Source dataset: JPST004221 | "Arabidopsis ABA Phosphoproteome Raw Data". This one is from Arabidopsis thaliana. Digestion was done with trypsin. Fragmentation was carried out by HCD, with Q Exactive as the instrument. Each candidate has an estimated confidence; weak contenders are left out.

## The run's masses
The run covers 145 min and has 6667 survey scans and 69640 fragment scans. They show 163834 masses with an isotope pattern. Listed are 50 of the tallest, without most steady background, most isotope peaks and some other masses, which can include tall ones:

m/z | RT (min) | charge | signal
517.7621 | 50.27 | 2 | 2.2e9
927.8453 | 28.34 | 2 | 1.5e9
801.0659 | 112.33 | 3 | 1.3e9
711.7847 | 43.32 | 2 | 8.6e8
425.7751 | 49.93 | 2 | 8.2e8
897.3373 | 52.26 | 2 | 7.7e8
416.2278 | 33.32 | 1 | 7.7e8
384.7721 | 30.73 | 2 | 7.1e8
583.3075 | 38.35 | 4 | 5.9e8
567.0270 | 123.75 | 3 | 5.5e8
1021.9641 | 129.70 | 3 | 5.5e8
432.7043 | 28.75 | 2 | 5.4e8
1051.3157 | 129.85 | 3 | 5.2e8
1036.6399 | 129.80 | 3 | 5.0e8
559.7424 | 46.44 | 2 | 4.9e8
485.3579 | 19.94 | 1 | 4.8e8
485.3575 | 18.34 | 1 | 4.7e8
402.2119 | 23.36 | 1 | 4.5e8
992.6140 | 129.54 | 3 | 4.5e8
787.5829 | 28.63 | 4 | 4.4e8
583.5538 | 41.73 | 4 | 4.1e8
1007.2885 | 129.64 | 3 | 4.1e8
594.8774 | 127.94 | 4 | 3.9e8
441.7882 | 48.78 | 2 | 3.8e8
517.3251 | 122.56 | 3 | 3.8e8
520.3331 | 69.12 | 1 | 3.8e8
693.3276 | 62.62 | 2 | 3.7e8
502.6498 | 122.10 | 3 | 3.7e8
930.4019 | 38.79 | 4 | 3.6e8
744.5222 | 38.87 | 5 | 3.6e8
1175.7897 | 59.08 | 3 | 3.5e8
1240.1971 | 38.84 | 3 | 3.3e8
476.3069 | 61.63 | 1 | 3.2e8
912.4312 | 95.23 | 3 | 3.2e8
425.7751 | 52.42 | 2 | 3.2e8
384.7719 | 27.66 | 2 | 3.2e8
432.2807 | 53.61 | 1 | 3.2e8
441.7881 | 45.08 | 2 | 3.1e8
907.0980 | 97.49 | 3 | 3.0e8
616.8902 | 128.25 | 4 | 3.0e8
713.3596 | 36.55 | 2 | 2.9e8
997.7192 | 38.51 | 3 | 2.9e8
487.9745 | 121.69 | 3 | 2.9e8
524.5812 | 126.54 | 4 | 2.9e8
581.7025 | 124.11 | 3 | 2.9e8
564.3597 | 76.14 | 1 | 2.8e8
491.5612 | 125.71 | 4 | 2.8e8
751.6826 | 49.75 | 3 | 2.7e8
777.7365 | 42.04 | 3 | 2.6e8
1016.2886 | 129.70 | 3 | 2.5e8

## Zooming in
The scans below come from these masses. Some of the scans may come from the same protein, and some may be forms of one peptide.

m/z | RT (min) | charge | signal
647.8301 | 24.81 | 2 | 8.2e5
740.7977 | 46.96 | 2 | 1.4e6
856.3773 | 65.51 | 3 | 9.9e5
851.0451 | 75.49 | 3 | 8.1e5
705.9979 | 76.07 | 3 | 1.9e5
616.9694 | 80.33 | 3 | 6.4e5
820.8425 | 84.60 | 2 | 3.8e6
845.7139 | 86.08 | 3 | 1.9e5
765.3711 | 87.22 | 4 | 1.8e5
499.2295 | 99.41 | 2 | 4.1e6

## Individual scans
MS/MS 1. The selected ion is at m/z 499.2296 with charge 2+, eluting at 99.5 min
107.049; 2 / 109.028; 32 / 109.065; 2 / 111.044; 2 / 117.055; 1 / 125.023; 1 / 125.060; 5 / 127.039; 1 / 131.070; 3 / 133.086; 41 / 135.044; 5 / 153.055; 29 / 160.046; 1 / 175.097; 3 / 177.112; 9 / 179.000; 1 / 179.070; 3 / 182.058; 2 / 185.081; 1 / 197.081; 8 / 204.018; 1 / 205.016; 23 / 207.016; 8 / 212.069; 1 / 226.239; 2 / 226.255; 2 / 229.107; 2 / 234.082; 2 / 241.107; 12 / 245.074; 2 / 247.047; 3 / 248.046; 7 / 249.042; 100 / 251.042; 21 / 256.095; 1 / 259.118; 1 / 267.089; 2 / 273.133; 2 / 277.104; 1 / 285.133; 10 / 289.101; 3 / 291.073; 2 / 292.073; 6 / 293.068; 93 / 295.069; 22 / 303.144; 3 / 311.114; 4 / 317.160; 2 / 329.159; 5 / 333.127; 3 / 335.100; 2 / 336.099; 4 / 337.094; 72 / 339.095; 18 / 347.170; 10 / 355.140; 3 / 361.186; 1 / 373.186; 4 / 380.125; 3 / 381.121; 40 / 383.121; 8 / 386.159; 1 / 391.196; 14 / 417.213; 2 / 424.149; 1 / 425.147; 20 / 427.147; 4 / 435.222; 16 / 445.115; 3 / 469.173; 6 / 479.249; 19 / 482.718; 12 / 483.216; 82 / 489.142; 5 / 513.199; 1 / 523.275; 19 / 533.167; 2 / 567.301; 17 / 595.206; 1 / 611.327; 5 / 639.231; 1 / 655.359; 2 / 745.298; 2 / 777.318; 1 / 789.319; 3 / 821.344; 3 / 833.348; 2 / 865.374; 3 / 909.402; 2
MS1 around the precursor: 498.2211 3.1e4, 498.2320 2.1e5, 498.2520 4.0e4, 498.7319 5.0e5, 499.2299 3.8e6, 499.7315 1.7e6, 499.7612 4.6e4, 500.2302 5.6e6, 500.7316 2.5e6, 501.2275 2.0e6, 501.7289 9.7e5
Ion assignments: none
Top hit: no peptide assigned

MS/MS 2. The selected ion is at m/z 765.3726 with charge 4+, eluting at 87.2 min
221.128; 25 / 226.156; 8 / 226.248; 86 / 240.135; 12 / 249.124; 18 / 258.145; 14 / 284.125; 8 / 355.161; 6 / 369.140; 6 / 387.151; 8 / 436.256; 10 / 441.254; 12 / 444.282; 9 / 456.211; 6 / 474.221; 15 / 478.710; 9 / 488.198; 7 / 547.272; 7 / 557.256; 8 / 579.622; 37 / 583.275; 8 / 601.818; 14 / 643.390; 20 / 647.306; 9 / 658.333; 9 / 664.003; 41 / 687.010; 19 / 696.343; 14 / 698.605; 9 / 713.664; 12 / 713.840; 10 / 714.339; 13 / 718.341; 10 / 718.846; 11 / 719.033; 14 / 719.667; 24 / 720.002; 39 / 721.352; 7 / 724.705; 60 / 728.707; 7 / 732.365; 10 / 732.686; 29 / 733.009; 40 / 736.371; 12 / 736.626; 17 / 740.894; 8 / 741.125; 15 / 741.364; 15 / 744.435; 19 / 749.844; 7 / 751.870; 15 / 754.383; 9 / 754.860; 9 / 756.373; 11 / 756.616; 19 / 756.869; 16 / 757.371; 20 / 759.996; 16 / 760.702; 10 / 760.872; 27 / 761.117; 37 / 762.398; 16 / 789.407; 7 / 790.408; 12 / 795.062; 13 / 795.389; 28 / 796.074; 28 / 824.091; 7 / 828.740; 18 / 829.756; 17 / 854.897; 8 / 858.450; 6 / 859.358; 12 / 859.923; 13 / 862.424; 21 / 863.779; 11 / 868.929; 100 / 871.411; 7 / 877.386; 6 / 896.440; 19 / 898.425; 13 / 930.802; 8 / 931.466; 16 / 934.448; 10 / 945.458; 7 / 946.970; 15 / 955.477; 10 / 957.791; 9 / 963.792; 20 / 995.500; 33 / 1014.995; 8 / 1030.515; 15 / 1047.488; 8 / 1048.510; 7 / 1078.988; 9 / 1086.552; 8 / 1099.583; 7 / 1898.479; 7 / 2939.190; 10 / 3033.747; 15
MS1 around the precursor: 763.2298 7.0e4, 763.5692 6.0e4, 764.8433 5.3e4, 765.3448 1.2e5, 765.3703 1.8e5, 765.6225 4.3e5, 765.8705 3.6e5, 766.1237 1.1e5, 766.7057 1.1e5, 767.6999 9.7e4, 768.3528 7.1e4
Ion assignments:
643.390: y6
744.435: y7
441.254: y8^2
601.818: y11^2
751.870: y14^2
547.272: y15^3
868.929: y16^2
579.622: y16^3
946.970: y18^2
995.500: y19^2
664.003: y19^3
1078.988: y20^2
719.667: y20^3
757.371: y21^3
795.062: y22^3
828.740: y23^3
862.424: y24^3
934.448: y26^3
258.145: b3
474.221: b5
789.407: b8
871.411: b17^2
859.923: y16-H2O^2
1086.552: y21-H3PO4^2
240.135: b3-H2O
355.161: b4-H2O
456.211: b5-H2O
557.256: b6-H2O
760.872: precursor-H2O^4
761.117: precursor-NH3^4
720.002: y20^3 M+1
795.389: y22^3 M+1
Top hit: GLSDTTTLLS(ph)PGVPHNADASYHTGVALQR, very high
Source protein: Zinc finger CCCH domain-containing protein 12 (At1g32360, Q9LQM3)

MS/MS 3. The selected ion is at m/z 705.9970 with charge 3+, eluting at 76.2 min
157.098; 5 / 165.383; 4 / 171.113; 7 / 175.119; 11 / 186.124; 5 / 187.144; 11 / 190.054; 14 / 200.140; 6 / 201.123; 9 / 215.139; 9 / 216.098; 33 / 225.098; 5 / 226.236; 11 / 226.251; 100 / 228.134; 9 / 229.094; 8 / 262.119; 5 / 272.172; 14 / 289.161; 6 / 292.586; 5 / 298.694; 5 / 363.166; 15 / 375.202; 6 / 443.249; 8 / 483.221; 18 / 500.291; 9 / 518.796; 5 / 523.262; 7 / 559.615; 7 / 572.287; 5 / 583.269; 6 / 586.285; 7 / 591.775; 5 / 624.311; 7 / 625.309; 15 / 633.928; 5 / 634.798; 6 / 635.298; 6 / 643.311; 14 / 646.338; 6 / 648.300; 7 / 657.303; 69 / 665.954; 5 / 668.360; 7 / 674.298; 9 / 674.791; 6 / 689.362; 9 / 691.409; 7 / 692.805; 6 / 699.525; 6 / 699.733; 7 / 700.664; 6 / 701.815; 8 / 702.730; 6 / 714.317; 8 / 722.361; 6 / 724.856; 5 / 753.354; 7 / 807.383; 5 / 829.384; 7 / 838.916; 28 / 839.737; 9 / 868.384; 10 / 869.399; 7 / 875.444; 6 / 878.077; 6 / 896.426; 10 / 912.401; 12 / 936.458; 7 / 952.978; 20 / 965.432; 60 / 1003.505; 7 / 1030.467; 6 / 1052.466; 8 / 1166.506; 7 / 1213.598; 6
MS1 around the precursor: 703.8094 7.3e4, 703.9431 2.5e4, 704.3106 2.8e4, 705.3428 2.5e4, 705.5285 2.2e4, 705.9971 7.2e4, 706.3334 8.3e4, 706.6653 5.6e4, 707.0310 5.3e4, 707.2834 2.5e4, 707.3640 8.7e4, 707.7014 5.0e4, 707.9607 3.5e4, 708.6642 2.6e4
Ion assignments:
175.119: y1
289.161: y2
523.262: y4
624.311: y5
753.354: y6
868.384: y7
965.432: y8
483.221: y8^2
1052.466: y9
1166.506: y10
714.317: y12^2
216.098: b2
363.166: b3
689.362: b6
572.287: b5-H2O
375.202: QFV internal
Top hit: SQFVQVFNNSPDETAYNR, very high
Source protein: Protein transport protein SEC23 B (SEC23B, Q8H0S3)

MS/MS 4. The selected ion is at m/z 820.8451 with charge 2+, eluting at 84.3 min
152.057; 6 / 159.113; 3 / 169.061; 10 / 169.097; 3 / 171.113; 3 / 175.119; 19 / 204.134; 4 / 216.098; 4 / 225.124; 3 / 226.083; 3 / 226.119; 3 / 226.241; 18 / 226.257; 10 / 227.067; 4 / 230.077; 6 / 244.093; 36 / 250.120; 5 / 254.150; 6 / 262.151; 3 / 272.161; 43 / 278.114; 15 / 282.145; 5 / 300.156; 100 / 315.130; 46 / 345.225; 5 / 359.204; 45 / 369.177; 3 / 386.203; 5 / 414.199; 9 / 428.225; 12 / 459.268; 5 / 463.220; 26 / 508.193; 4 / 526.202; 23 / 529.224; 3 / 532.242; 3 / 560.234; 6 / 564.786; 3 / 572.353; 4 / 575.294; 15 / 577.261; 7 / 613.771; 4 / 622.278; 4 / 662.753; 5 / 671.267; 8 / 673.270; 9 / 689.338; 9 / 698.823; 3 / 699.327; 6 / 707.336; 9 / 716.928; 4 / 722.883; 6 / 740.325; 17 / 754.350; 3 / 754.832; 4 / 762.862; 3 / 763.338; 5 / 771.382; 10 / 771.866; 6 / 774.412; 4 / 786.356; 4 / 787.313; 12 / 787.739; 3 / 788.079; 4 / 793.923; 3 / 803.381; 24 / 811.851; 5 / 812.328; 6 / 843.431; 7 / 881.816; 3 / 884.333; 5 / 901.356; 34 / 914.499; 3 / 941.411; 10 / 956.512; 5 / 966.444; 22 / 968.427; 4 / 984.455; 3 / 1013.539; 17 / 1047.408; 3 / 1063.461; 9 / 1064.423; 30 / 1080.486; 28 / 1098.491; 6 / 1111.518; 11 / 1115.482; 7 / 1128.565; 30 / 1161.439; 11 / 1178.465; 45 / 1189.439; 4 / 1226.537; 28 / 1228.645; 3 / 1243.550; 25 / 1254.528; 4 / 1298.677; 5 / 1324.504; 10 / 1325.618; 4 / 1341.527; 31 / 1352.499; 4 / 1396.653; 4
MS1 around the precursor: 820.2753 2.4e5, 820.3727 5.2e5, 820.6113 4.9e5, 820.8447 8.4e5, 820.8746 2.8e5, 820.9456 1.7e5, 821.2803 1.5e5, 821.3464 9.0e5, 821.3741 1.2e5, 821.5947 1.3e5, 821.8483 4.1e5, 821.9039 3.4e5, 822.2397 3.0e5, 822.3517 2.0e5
Ion assignments:
175.119: y1
262.151: y2
359.204: y3
526.202: y4
673.270: y5
787.313: y6
901.356: y7
1064.423: y8
1178.465: y9
1341.527: y10
671.267: y10^2
300.156: b3
463.220: b4
577.261: b5
740.325: b6
1115.482: b9
428.225: y4-H3PO4
508.193: y4-H2O
575.294: y5-H3PO4
689.338: y6-H3PO4
803.381: y7-H3PO4
884.333: y7-NH3
966.444: y8-H3PO4
1080.486: y9-H3PO4
1161.439: y9-NH3
1243.550: y10-H3PO4
1324.504: y10-NH3
622.278: y10-H3PO4^2
662.753: y10-NH3^2
707.336: y12-H3PO4^2
169.061: b2-H2O
282.145: b3-H2O
560.234: b5-NH3
272.161: a3
812.328: precursor-NH3^2
171.113: GL internal
250.120: YN-CO internal
278.114: YN internal
Top hit: (ac)-SGLYNYNNFS(ph)PSR, very high
Source protein: KH domain-containing protein At3g08620 (At3g08620, Q8GYR4)

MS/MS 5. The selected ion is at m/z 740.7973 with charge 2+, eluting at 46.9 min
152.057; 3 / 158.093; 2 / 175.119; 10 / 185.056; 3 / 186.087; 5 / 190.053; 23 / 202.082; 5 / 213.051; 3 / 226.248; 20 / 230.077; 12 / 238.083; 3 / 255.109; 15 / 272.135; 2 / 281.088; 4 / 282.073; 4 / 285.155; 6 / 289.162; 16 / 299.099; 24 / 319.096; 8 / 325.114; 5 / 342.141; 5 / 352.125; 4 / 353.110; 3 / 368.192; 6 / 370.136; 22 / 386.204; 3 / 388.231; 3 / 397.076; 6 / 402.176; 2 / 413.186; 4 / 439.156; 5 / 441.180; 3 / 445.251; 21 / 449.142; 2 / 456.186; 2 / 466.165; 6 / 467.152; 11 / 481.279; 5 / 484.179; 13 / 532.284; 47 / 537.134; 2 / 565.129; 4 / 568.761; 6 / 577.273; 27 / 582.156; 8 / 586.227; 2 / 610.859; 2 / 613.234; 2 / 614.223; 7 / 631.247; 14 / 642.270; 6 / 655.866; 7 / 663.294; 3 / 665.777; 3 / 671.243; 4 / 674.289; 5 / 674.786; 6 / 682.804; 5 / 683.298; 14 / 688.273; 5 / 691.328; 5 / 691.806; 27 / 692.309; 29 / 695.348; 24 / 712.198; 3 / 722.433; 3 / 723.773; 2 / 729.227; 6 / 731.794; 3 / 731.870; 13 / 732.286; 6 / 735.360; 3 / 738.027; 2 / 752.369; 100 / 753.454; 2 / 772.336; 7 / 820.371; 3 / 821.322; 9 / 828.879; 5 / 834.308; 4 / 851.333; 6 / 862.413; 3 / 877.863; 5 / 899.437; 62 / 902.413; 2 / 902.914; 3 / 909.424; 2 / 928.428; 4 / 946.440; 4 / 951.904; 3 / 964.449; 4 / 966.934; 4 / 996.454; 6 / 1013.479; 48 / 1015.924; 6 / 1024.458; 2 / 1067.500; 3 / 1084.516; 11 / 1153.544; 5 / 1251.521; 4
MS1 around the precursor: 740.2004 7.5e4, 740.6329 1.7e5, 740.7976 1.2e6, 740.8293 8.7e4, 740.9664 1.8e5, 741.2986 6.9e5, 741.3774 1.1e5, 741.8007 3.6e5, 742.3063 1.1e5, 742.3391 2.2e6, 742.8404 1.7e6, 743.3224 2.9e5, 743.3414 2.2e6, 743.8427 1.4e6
Ion assignments:
175.119: y1
289.162: y2
388.231: y3
445.251: y4
532.284: y5
695.348: y6
752.369: y7
899.437: y8
1013.479: y9
1084.516: y10
1251.521: y11
230.077: b2
397.076: b3
582.156: b5
729.227: b6
158.093: y1-NH3
272.135: y2-NH3
996.454: y9-NH3
1067.500: y10-NH3
1153.544: y11-H3PO4
577.273: y11-H3PO4^2
213.051: b2-NH3
299.099: b3-H3PO4
370.136: b4-H3PO4
484.179: b5-H3PO4
565.129: b5-NH3
631.247: b6-H3PO4
712.198: b6-NH3
688.273: b7-H3PO4
851.333: b8-H3PO4
202.082: a2
691.806: precursor-H3PO4^2
731.794: precursor-H2O^2
732.286: precursor-NH3^2
186.087: AN internal
692.309: precursor-H3PO4^2 M+1
Top hit: DNS(ph)ANFGYSGVNR, very high
Source protein: Protein transport protein SEC23 B (SEC23B, Q8H0S3)

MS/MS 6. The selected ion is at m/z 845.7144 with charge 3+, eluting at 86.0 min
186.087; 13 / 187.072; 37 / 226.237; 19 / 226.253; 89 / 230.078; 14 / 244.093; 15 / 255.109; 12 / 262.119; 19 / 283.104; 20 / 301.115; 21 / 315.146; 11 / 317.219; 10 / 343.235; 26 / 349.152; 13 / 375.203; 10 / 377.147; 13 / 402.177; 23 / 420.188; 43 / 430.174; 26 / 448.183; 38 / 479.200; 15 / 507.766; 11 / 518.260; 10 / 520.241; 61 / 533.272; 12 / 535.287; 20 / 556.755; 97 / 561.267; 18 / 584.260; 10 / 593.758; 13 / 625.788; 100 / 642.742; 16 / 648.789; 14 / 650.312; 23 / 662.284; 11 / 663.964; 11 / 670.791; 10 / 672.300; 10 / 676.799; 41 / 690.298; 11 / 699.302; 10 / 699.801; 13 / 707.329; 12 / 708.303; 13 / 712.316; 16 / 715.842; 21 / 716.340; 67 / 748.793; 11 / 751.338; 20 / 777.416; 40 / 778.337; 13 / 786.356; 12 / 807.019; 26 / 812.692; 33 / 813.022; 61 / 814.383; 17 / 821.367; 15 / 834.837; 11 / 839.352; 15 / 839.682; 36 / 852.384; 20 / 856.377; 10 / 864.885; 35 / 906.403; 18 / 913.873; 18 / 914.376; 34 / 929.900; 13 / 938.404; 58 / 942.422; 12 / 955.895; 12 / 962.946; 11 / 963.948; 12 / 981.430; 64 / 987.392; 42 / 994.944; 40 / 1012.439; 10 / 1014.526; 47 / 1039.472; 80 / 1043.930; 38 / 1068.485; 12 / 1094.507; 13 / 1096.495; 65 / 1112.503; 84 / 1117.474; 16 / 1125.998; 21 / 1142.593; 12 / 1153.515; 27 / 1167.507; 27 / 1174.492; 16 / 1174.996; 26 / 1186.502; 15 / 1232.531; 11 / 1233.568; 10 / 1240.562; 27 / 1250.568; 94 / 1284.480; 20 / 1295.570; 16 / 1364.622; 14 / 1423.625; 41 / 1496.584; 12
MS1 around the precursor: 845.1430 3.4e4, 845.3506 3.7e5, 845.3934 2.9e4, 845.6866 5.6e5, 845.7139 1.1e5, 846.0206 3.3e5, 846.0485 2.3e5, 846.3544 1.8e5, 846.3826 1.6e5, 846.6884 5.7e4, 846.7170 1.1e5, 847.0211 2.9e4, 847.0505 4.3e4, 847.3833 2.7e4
Ion assignments:
343.235: y3
777.416: y7
1112.503: y10
556.755: y10^2
1240.562: y12
650.312: b7
852.384: b9
981.430: b10
1167.507: b11
584.260: b11^2
1295.570: b12
676.799: b13^2
1423.625: b14
712.316: b14^2
1014.526: y10-H3PO4
507.766: y10-H3PO4^2
1142.593: y12-H3PO4
1174.492: y22-NH3^2
1096.495: b22-H3PO4^2
1186.502: b23-NH3^2
1174.996: y22-NH3^2 M+1
Top hit: IGGPHGMAMEWQGAPAS(ph)PSSYPVK, high
Source protein: KH domain-containing protein At3g08620 (At3g08620, Q8GYR4)

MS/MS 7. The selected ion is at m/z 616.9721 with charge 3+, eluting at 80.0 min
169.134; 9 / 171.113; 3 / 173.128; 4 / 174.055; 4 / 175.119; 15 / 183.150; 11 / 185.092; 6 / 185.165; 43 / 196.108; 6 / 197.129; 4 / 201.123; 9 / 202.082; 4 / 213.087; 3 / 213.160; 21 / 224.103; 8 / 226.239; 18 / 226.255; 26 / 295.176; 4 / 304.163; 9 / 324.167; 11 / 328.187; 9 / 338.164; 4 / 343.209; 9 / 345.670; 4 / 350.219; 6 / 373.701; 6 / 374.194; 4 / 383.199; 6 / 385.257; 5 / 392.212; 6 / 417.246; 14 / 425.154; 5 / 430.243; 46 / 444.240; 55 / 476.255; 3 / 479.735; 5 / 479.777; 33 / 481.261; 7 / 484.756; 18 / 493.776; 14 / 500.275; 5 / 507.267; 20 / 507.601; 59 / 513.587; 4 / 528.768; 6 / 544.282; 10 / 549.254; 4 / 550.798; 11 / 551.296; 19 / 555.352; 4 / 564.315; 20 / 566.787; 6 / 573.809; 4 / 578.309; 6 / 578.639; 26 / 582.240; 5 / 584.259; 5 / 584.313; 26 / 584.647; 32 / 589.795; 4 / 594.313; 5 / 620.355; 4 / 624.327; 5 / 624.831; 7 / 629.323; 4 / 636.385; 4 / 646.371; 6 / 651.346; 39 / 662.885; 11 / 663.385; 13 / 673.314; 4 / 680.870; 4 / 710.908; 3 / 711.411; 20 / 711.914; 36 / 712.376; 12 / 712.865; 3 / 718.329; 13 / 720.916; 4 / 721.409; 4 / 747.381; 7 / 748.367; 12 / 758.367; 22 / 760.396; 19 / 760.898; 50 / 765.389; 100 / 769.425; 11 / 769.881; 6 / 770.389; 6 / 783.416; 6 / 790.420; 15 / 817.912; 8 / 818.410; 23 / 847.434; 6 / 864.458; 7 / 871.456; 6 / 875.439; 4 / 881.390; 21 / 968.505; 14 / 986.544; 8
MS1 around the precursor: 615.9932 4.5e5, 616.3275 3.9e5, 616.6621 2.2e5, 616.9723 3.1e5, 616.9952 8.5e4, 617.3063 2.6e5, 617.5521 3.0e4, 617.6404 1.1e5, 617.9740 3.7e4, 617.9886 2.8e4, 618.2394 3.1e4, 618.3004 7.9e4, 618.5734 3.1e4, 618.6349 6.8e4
Ion assignments: none
Top hit: no confident match

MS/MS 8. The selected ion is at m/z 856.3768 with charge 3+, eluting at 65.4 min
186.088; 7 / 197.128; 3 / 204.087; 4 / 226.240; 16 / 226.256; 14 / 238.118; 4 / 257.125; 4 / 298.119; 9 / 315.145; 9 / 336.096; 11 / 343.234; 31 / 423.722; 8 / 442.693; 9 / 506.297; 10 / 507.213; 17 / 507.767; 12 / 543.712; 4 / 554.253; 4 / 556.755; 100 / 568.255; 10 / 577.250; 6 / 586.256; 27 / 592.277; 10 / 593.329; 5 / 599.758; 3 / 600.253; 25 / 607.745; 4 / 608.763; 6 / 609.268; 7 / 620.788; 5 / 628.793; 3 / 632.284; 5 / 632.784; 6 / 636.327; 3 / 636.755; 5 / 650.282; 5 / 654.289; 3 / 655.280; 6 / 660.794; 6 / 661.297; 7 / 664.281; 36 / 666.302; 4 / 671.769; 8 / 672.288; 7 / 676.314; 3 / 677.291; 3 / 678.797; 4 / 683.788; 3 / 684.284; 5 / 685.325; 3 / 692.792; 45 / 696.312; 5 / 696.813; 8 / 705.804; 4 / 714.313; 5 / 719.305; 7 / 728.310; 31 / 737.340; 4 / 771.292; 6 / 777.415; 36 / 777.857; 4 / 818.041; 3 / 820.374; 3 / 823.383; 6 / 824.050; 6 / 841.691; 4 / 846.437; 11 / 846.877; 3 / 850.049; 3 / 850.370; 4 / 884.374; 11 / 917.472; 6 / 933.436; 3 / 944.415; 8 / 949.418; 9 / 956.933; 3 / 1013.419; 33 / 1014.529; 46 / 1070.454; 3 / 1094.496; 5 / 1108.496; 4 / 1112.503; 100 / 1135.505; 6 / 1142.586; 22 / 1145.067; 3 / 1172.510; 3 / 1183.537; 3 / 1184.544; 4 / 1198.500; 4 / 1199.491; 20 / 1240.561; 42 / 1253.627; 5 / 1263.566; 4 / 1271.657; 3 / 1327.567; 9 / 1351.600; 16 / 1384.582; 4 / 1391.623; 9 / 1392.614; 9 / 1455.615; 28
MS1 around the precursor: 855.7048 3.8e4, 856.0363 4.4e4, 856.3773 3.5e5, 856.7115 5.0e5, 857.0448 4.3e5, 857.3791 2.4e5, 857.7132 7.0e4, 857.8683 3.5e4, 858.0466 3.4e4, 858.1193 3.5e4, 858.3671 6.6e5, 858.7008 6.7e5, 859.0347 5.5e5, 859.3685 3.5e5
Against scan 6, the neutral mass is about 31.99 Da heavier. The peaks in common include that scan's y3, y7, y10, y10^2 and y12. Moved by the same mass, divided by the ion's charge: that scan's b9 to 884.374, b10 to 1013.419, b11 to 1199.491, b11^2 to 600.253, b12 to 1327.567.
Ion assignments:
343.234: y3
506.297: y4
593.329: y5
777.415: y7
944.415: y8
1112.503: y10
556.755: y10^2
1183.537: y11
592.277: y11^2
1240.561: y12
620.788: y12^2
777.857: y14^2
666.302: b7
737.340: b8
884.374: b9
442.693: b9^2
1013.419: b10
507.213: b10^2
1199.491: b11
600.253: b11^2
1327.567: b12
664.281: b12^2
1384.582: b13
692.792: b13^2
1455.615: b14
728.310: b14^2
846.437: y8-H3PO4
423.722: y8-H3PO4^2
917.472: y9-H3PO4
1014.529: y10-H3PO4
1094.496: y10-H2O
507.767: y10-H3PO4^2
1142.586: y12-H3PO4
1351.600: y13-NH3
820.374: b9-CH4SO
949.418: b10-CH4SO
1135.505: b11-CH4SO
1263.566: b12-CH4SO
655.280: b12-H2O^2
683.788: b13-H2O^2
684.284: b13-NH3^2
1391.623: b14-CH4SO
719.305: b14-H2O^2
850.370: precursor-H2O^3
186.088: QG internal
197.128: PV internal
257.125: QGA internal
315.145: WQ internal
336.096: PAS(ph) internal
1184.544: y11 M+1
Top hit: IGGPHGM(ox)AM(ox)EWQGAPAS(ph)PSSYPVK, very high
Source protein: KH domain-containing protein At3g08620 (At3g08620, Q8GYR4)

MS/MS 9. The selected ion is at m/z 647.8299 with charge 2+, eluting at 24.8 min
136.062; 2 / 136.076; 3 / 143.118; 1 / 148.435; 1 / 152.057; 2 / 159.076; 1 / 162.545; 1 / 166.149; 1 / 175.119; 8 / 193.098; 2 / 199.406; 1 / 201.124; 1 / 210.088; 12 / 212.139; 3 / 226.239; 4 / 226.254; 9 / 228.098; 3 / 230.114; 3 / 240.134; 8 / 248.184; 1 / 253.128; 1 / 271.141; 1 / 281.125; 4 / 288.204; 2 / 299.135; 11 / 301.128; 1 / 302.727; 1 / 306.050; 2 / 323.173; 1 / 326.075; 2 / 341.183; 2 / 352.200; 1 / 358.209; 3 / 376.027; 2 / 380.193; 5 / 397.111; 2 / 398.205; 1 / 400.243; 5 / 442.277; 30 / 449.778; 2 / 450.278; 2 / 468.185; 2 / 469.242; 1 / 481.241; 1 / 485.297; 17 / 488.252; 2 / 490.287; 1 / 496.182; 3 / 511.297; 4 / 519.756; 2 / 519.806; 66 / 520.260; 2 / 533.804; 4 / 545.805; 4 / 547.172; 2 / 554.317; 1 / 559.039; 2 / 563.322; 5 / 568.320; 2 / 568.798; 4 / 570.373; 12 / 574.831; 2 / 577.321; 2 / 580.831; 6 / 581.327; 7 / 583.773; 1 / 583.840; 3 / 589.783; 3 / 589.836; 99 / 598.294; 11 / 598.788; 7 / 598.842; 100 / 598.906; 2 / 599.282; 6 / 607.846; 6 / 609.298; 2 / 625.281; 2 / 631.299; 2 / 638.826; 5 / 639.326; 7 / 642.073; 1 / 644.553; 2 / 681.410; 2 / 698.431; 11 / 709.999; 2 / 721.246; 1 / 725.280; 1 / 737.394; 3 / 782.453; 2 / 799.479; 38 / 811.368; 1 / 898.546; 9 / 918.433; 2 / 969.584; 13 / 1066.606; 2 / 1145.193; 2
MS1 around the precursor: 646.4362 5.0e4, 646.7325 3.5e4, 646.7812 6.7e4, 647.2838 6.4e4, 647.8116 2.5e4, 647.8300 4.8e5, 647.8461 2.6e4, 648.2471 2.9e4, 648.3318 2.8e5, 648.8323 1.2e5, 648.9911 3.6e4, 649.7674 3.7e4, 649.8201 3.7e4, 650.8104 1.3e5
Ion assignments:
175.119: y1
288.204: y2
442.277: y4
570.373: y5
698.431: y6
799.479: y7
400.243: y7^2
898.546: y8
449.778: y8^2
969.584: y9
485.297: y9^2
568.798: y10^2
159.076: b2
326.075: b3
397.111: b4
496.182: b5
725.280: b7
681.410: y6-NH3
782.453: y7-NH3
519.806: y10-H3PO4^2
563.322: y11-H3PO4^2
228.098: b3-H3PO4
299.135: b4-H3PO4
398.205: b5-H3PO4
468.185: a5
598.842: precursor-H3PO4^2
638.826: precursor-H2O^2
201.124: VT internal
230.114: TQ internal
358.209: TQK internal
450.278: y8^2 M+1
639.326: precursor-H2O^2 M+1
Top hit: ASS(ph)AVTQKPGIR, very high
Source protein: Zinc finger CCCH domain-containing protein 12 (At1g32360, Q9LQM3)

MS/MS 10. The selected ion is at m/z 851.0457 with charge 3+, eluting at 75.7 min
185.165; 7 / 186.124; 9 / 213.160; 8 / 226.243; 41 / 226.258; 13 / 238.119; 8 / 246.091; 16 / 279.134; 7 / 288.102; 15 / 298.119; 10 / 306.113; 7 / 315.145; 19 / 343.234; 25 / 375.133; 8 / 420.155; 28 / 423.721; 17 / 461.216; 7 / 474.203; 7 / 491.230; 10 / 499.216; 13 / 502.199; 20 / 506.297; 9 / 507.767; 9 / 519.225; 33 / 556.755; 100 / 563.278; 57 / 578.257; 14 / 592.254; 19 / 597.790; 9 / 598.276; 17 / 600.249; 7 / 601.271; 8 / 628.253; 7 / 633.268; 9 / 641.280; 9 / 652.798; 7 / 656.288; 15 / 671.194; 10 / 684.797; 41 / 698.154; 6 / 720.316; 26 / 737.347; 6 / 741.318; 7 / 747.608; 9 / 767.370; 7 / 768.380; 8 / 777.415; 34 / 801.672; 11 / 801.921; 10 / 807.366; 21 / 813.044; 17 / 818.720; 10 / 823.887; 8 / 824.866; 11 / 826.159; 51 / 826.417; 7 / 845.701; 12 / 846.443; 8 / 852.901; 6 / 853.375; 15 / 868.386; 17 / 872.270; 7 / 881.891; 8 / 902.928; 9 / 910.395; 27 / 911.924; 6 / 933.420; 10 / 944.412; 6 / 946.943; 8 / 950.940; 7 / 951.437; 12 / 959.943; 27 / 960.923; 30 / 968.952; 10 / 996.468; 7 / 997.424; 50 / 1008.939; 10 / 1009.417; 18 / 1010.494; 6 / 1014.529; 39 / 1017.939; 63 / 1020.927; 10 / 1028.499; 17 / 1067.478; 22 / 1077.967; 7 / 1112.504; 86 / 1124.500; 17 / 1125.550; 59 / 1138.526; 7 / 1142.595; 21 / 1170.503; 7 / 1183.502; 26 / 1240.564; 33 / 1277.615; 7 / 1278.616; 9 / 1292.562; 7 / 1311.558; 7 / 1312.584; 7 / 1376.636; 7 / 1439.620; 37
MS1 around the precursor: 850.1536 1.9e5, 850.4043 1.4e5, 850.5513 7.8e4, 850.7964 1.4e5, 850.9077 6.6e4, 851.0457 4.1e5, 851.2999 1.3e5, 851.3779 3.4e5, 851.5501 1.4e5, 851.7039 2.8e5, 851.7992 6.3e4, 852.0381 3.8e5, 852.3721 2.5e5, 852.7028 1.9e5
Against scan 8, this peptide measures about 15.99 Da lighter. The peaks in common include that scan's b8, y3, y4, y7, y8, y10, y10^2 and y12. Shifted by that mass, divided by the ion's charge: scan 8's b9 to 868.386, b10 to 997.424, b10^2 to 499.216, b11 to 1183.502, b11^2 to 592.254.
Ion assignments:
343.234: y3
506.297: y4
777.415: y7
944.412: y8
1112.504: y10
556.755: y10^2
1240.564: y12
737.347: b8
868.386: b9
997.424: b10
499.216: b10^2
1183.502: b11
592.254: b11^2
1311.558: b12
656.288: b12^2
684.797: b13^2
1439.620: b14
720.316: b14^2
846.443: y8-H3PO4
423.721: y8-H3PO4^2
1014.529: y10-H3PO4
507.767: y10-H3PO4^2
1142.595: y12-H3PO4
933.420: b10-CH4SO
Top hit: IGGPHGM(ox)AMEWQGAPAS(ph)PSSYPVK, high or IGGPHGMAM(ox)EWQGAPAS(ph)PSSYPVK, very low
Source protein: KH domain-containing protein At3g08620 (At3g08620, Q8GYR4)

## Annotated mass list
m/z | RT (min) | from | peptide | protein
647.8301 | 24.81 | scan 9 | ASS(ph)AVTQKPGIR | At1g32360
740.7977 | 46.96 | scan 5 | DNS(ph)ANFGYSGVNR | SEC23B
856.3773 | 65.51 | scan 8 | IGGPHGM(ox)AM(ox)EWQGAPAS(ph)PSSYPVK | At3g08620
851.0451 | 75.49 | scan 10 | IGGPHGM(ox)AMEWQGAPAS(ph)PSSYPVK (site uncertain) | At3g08620
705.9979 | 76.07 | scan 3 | SQFVQVFNNSPDETAYNR | SEC23B
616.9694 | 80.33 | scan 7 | no label | -
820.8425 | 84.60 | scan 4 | (ac)-SGLYNYNNFS(ph)PSR | At3g08620
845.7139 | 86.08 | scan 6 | IGGPHGMAMEWQGAPAS(ph)PSSYPVK | At3g08620
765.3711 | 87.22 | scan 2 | GLSDTTTLLS(ph)PGVPHNADASYHTGVALQR | At1g32360
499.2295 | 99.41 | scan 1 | no label | -

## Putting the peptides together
- Scans 2 and 9: 2 peptides of Zinc finger CCCH domain-containing protein 12 (At1g32360, Q9LQM3). These scans cover residues 321-361 of its 384 residues.
- Scans 3 and 5: 2 peptides of Protein transport protein SEC23 B (SEC23B, Q8H0S3). These scans cover residues 236-248 and 608-625 of its 783 residues.
- Scans 4, 6, 8 and 10: 2 peptides of KH domain-containing protein At3g08620 (At3g08620, Q8GYR4). These scans cover residues 2-14 and 111-134 of its 283 residues.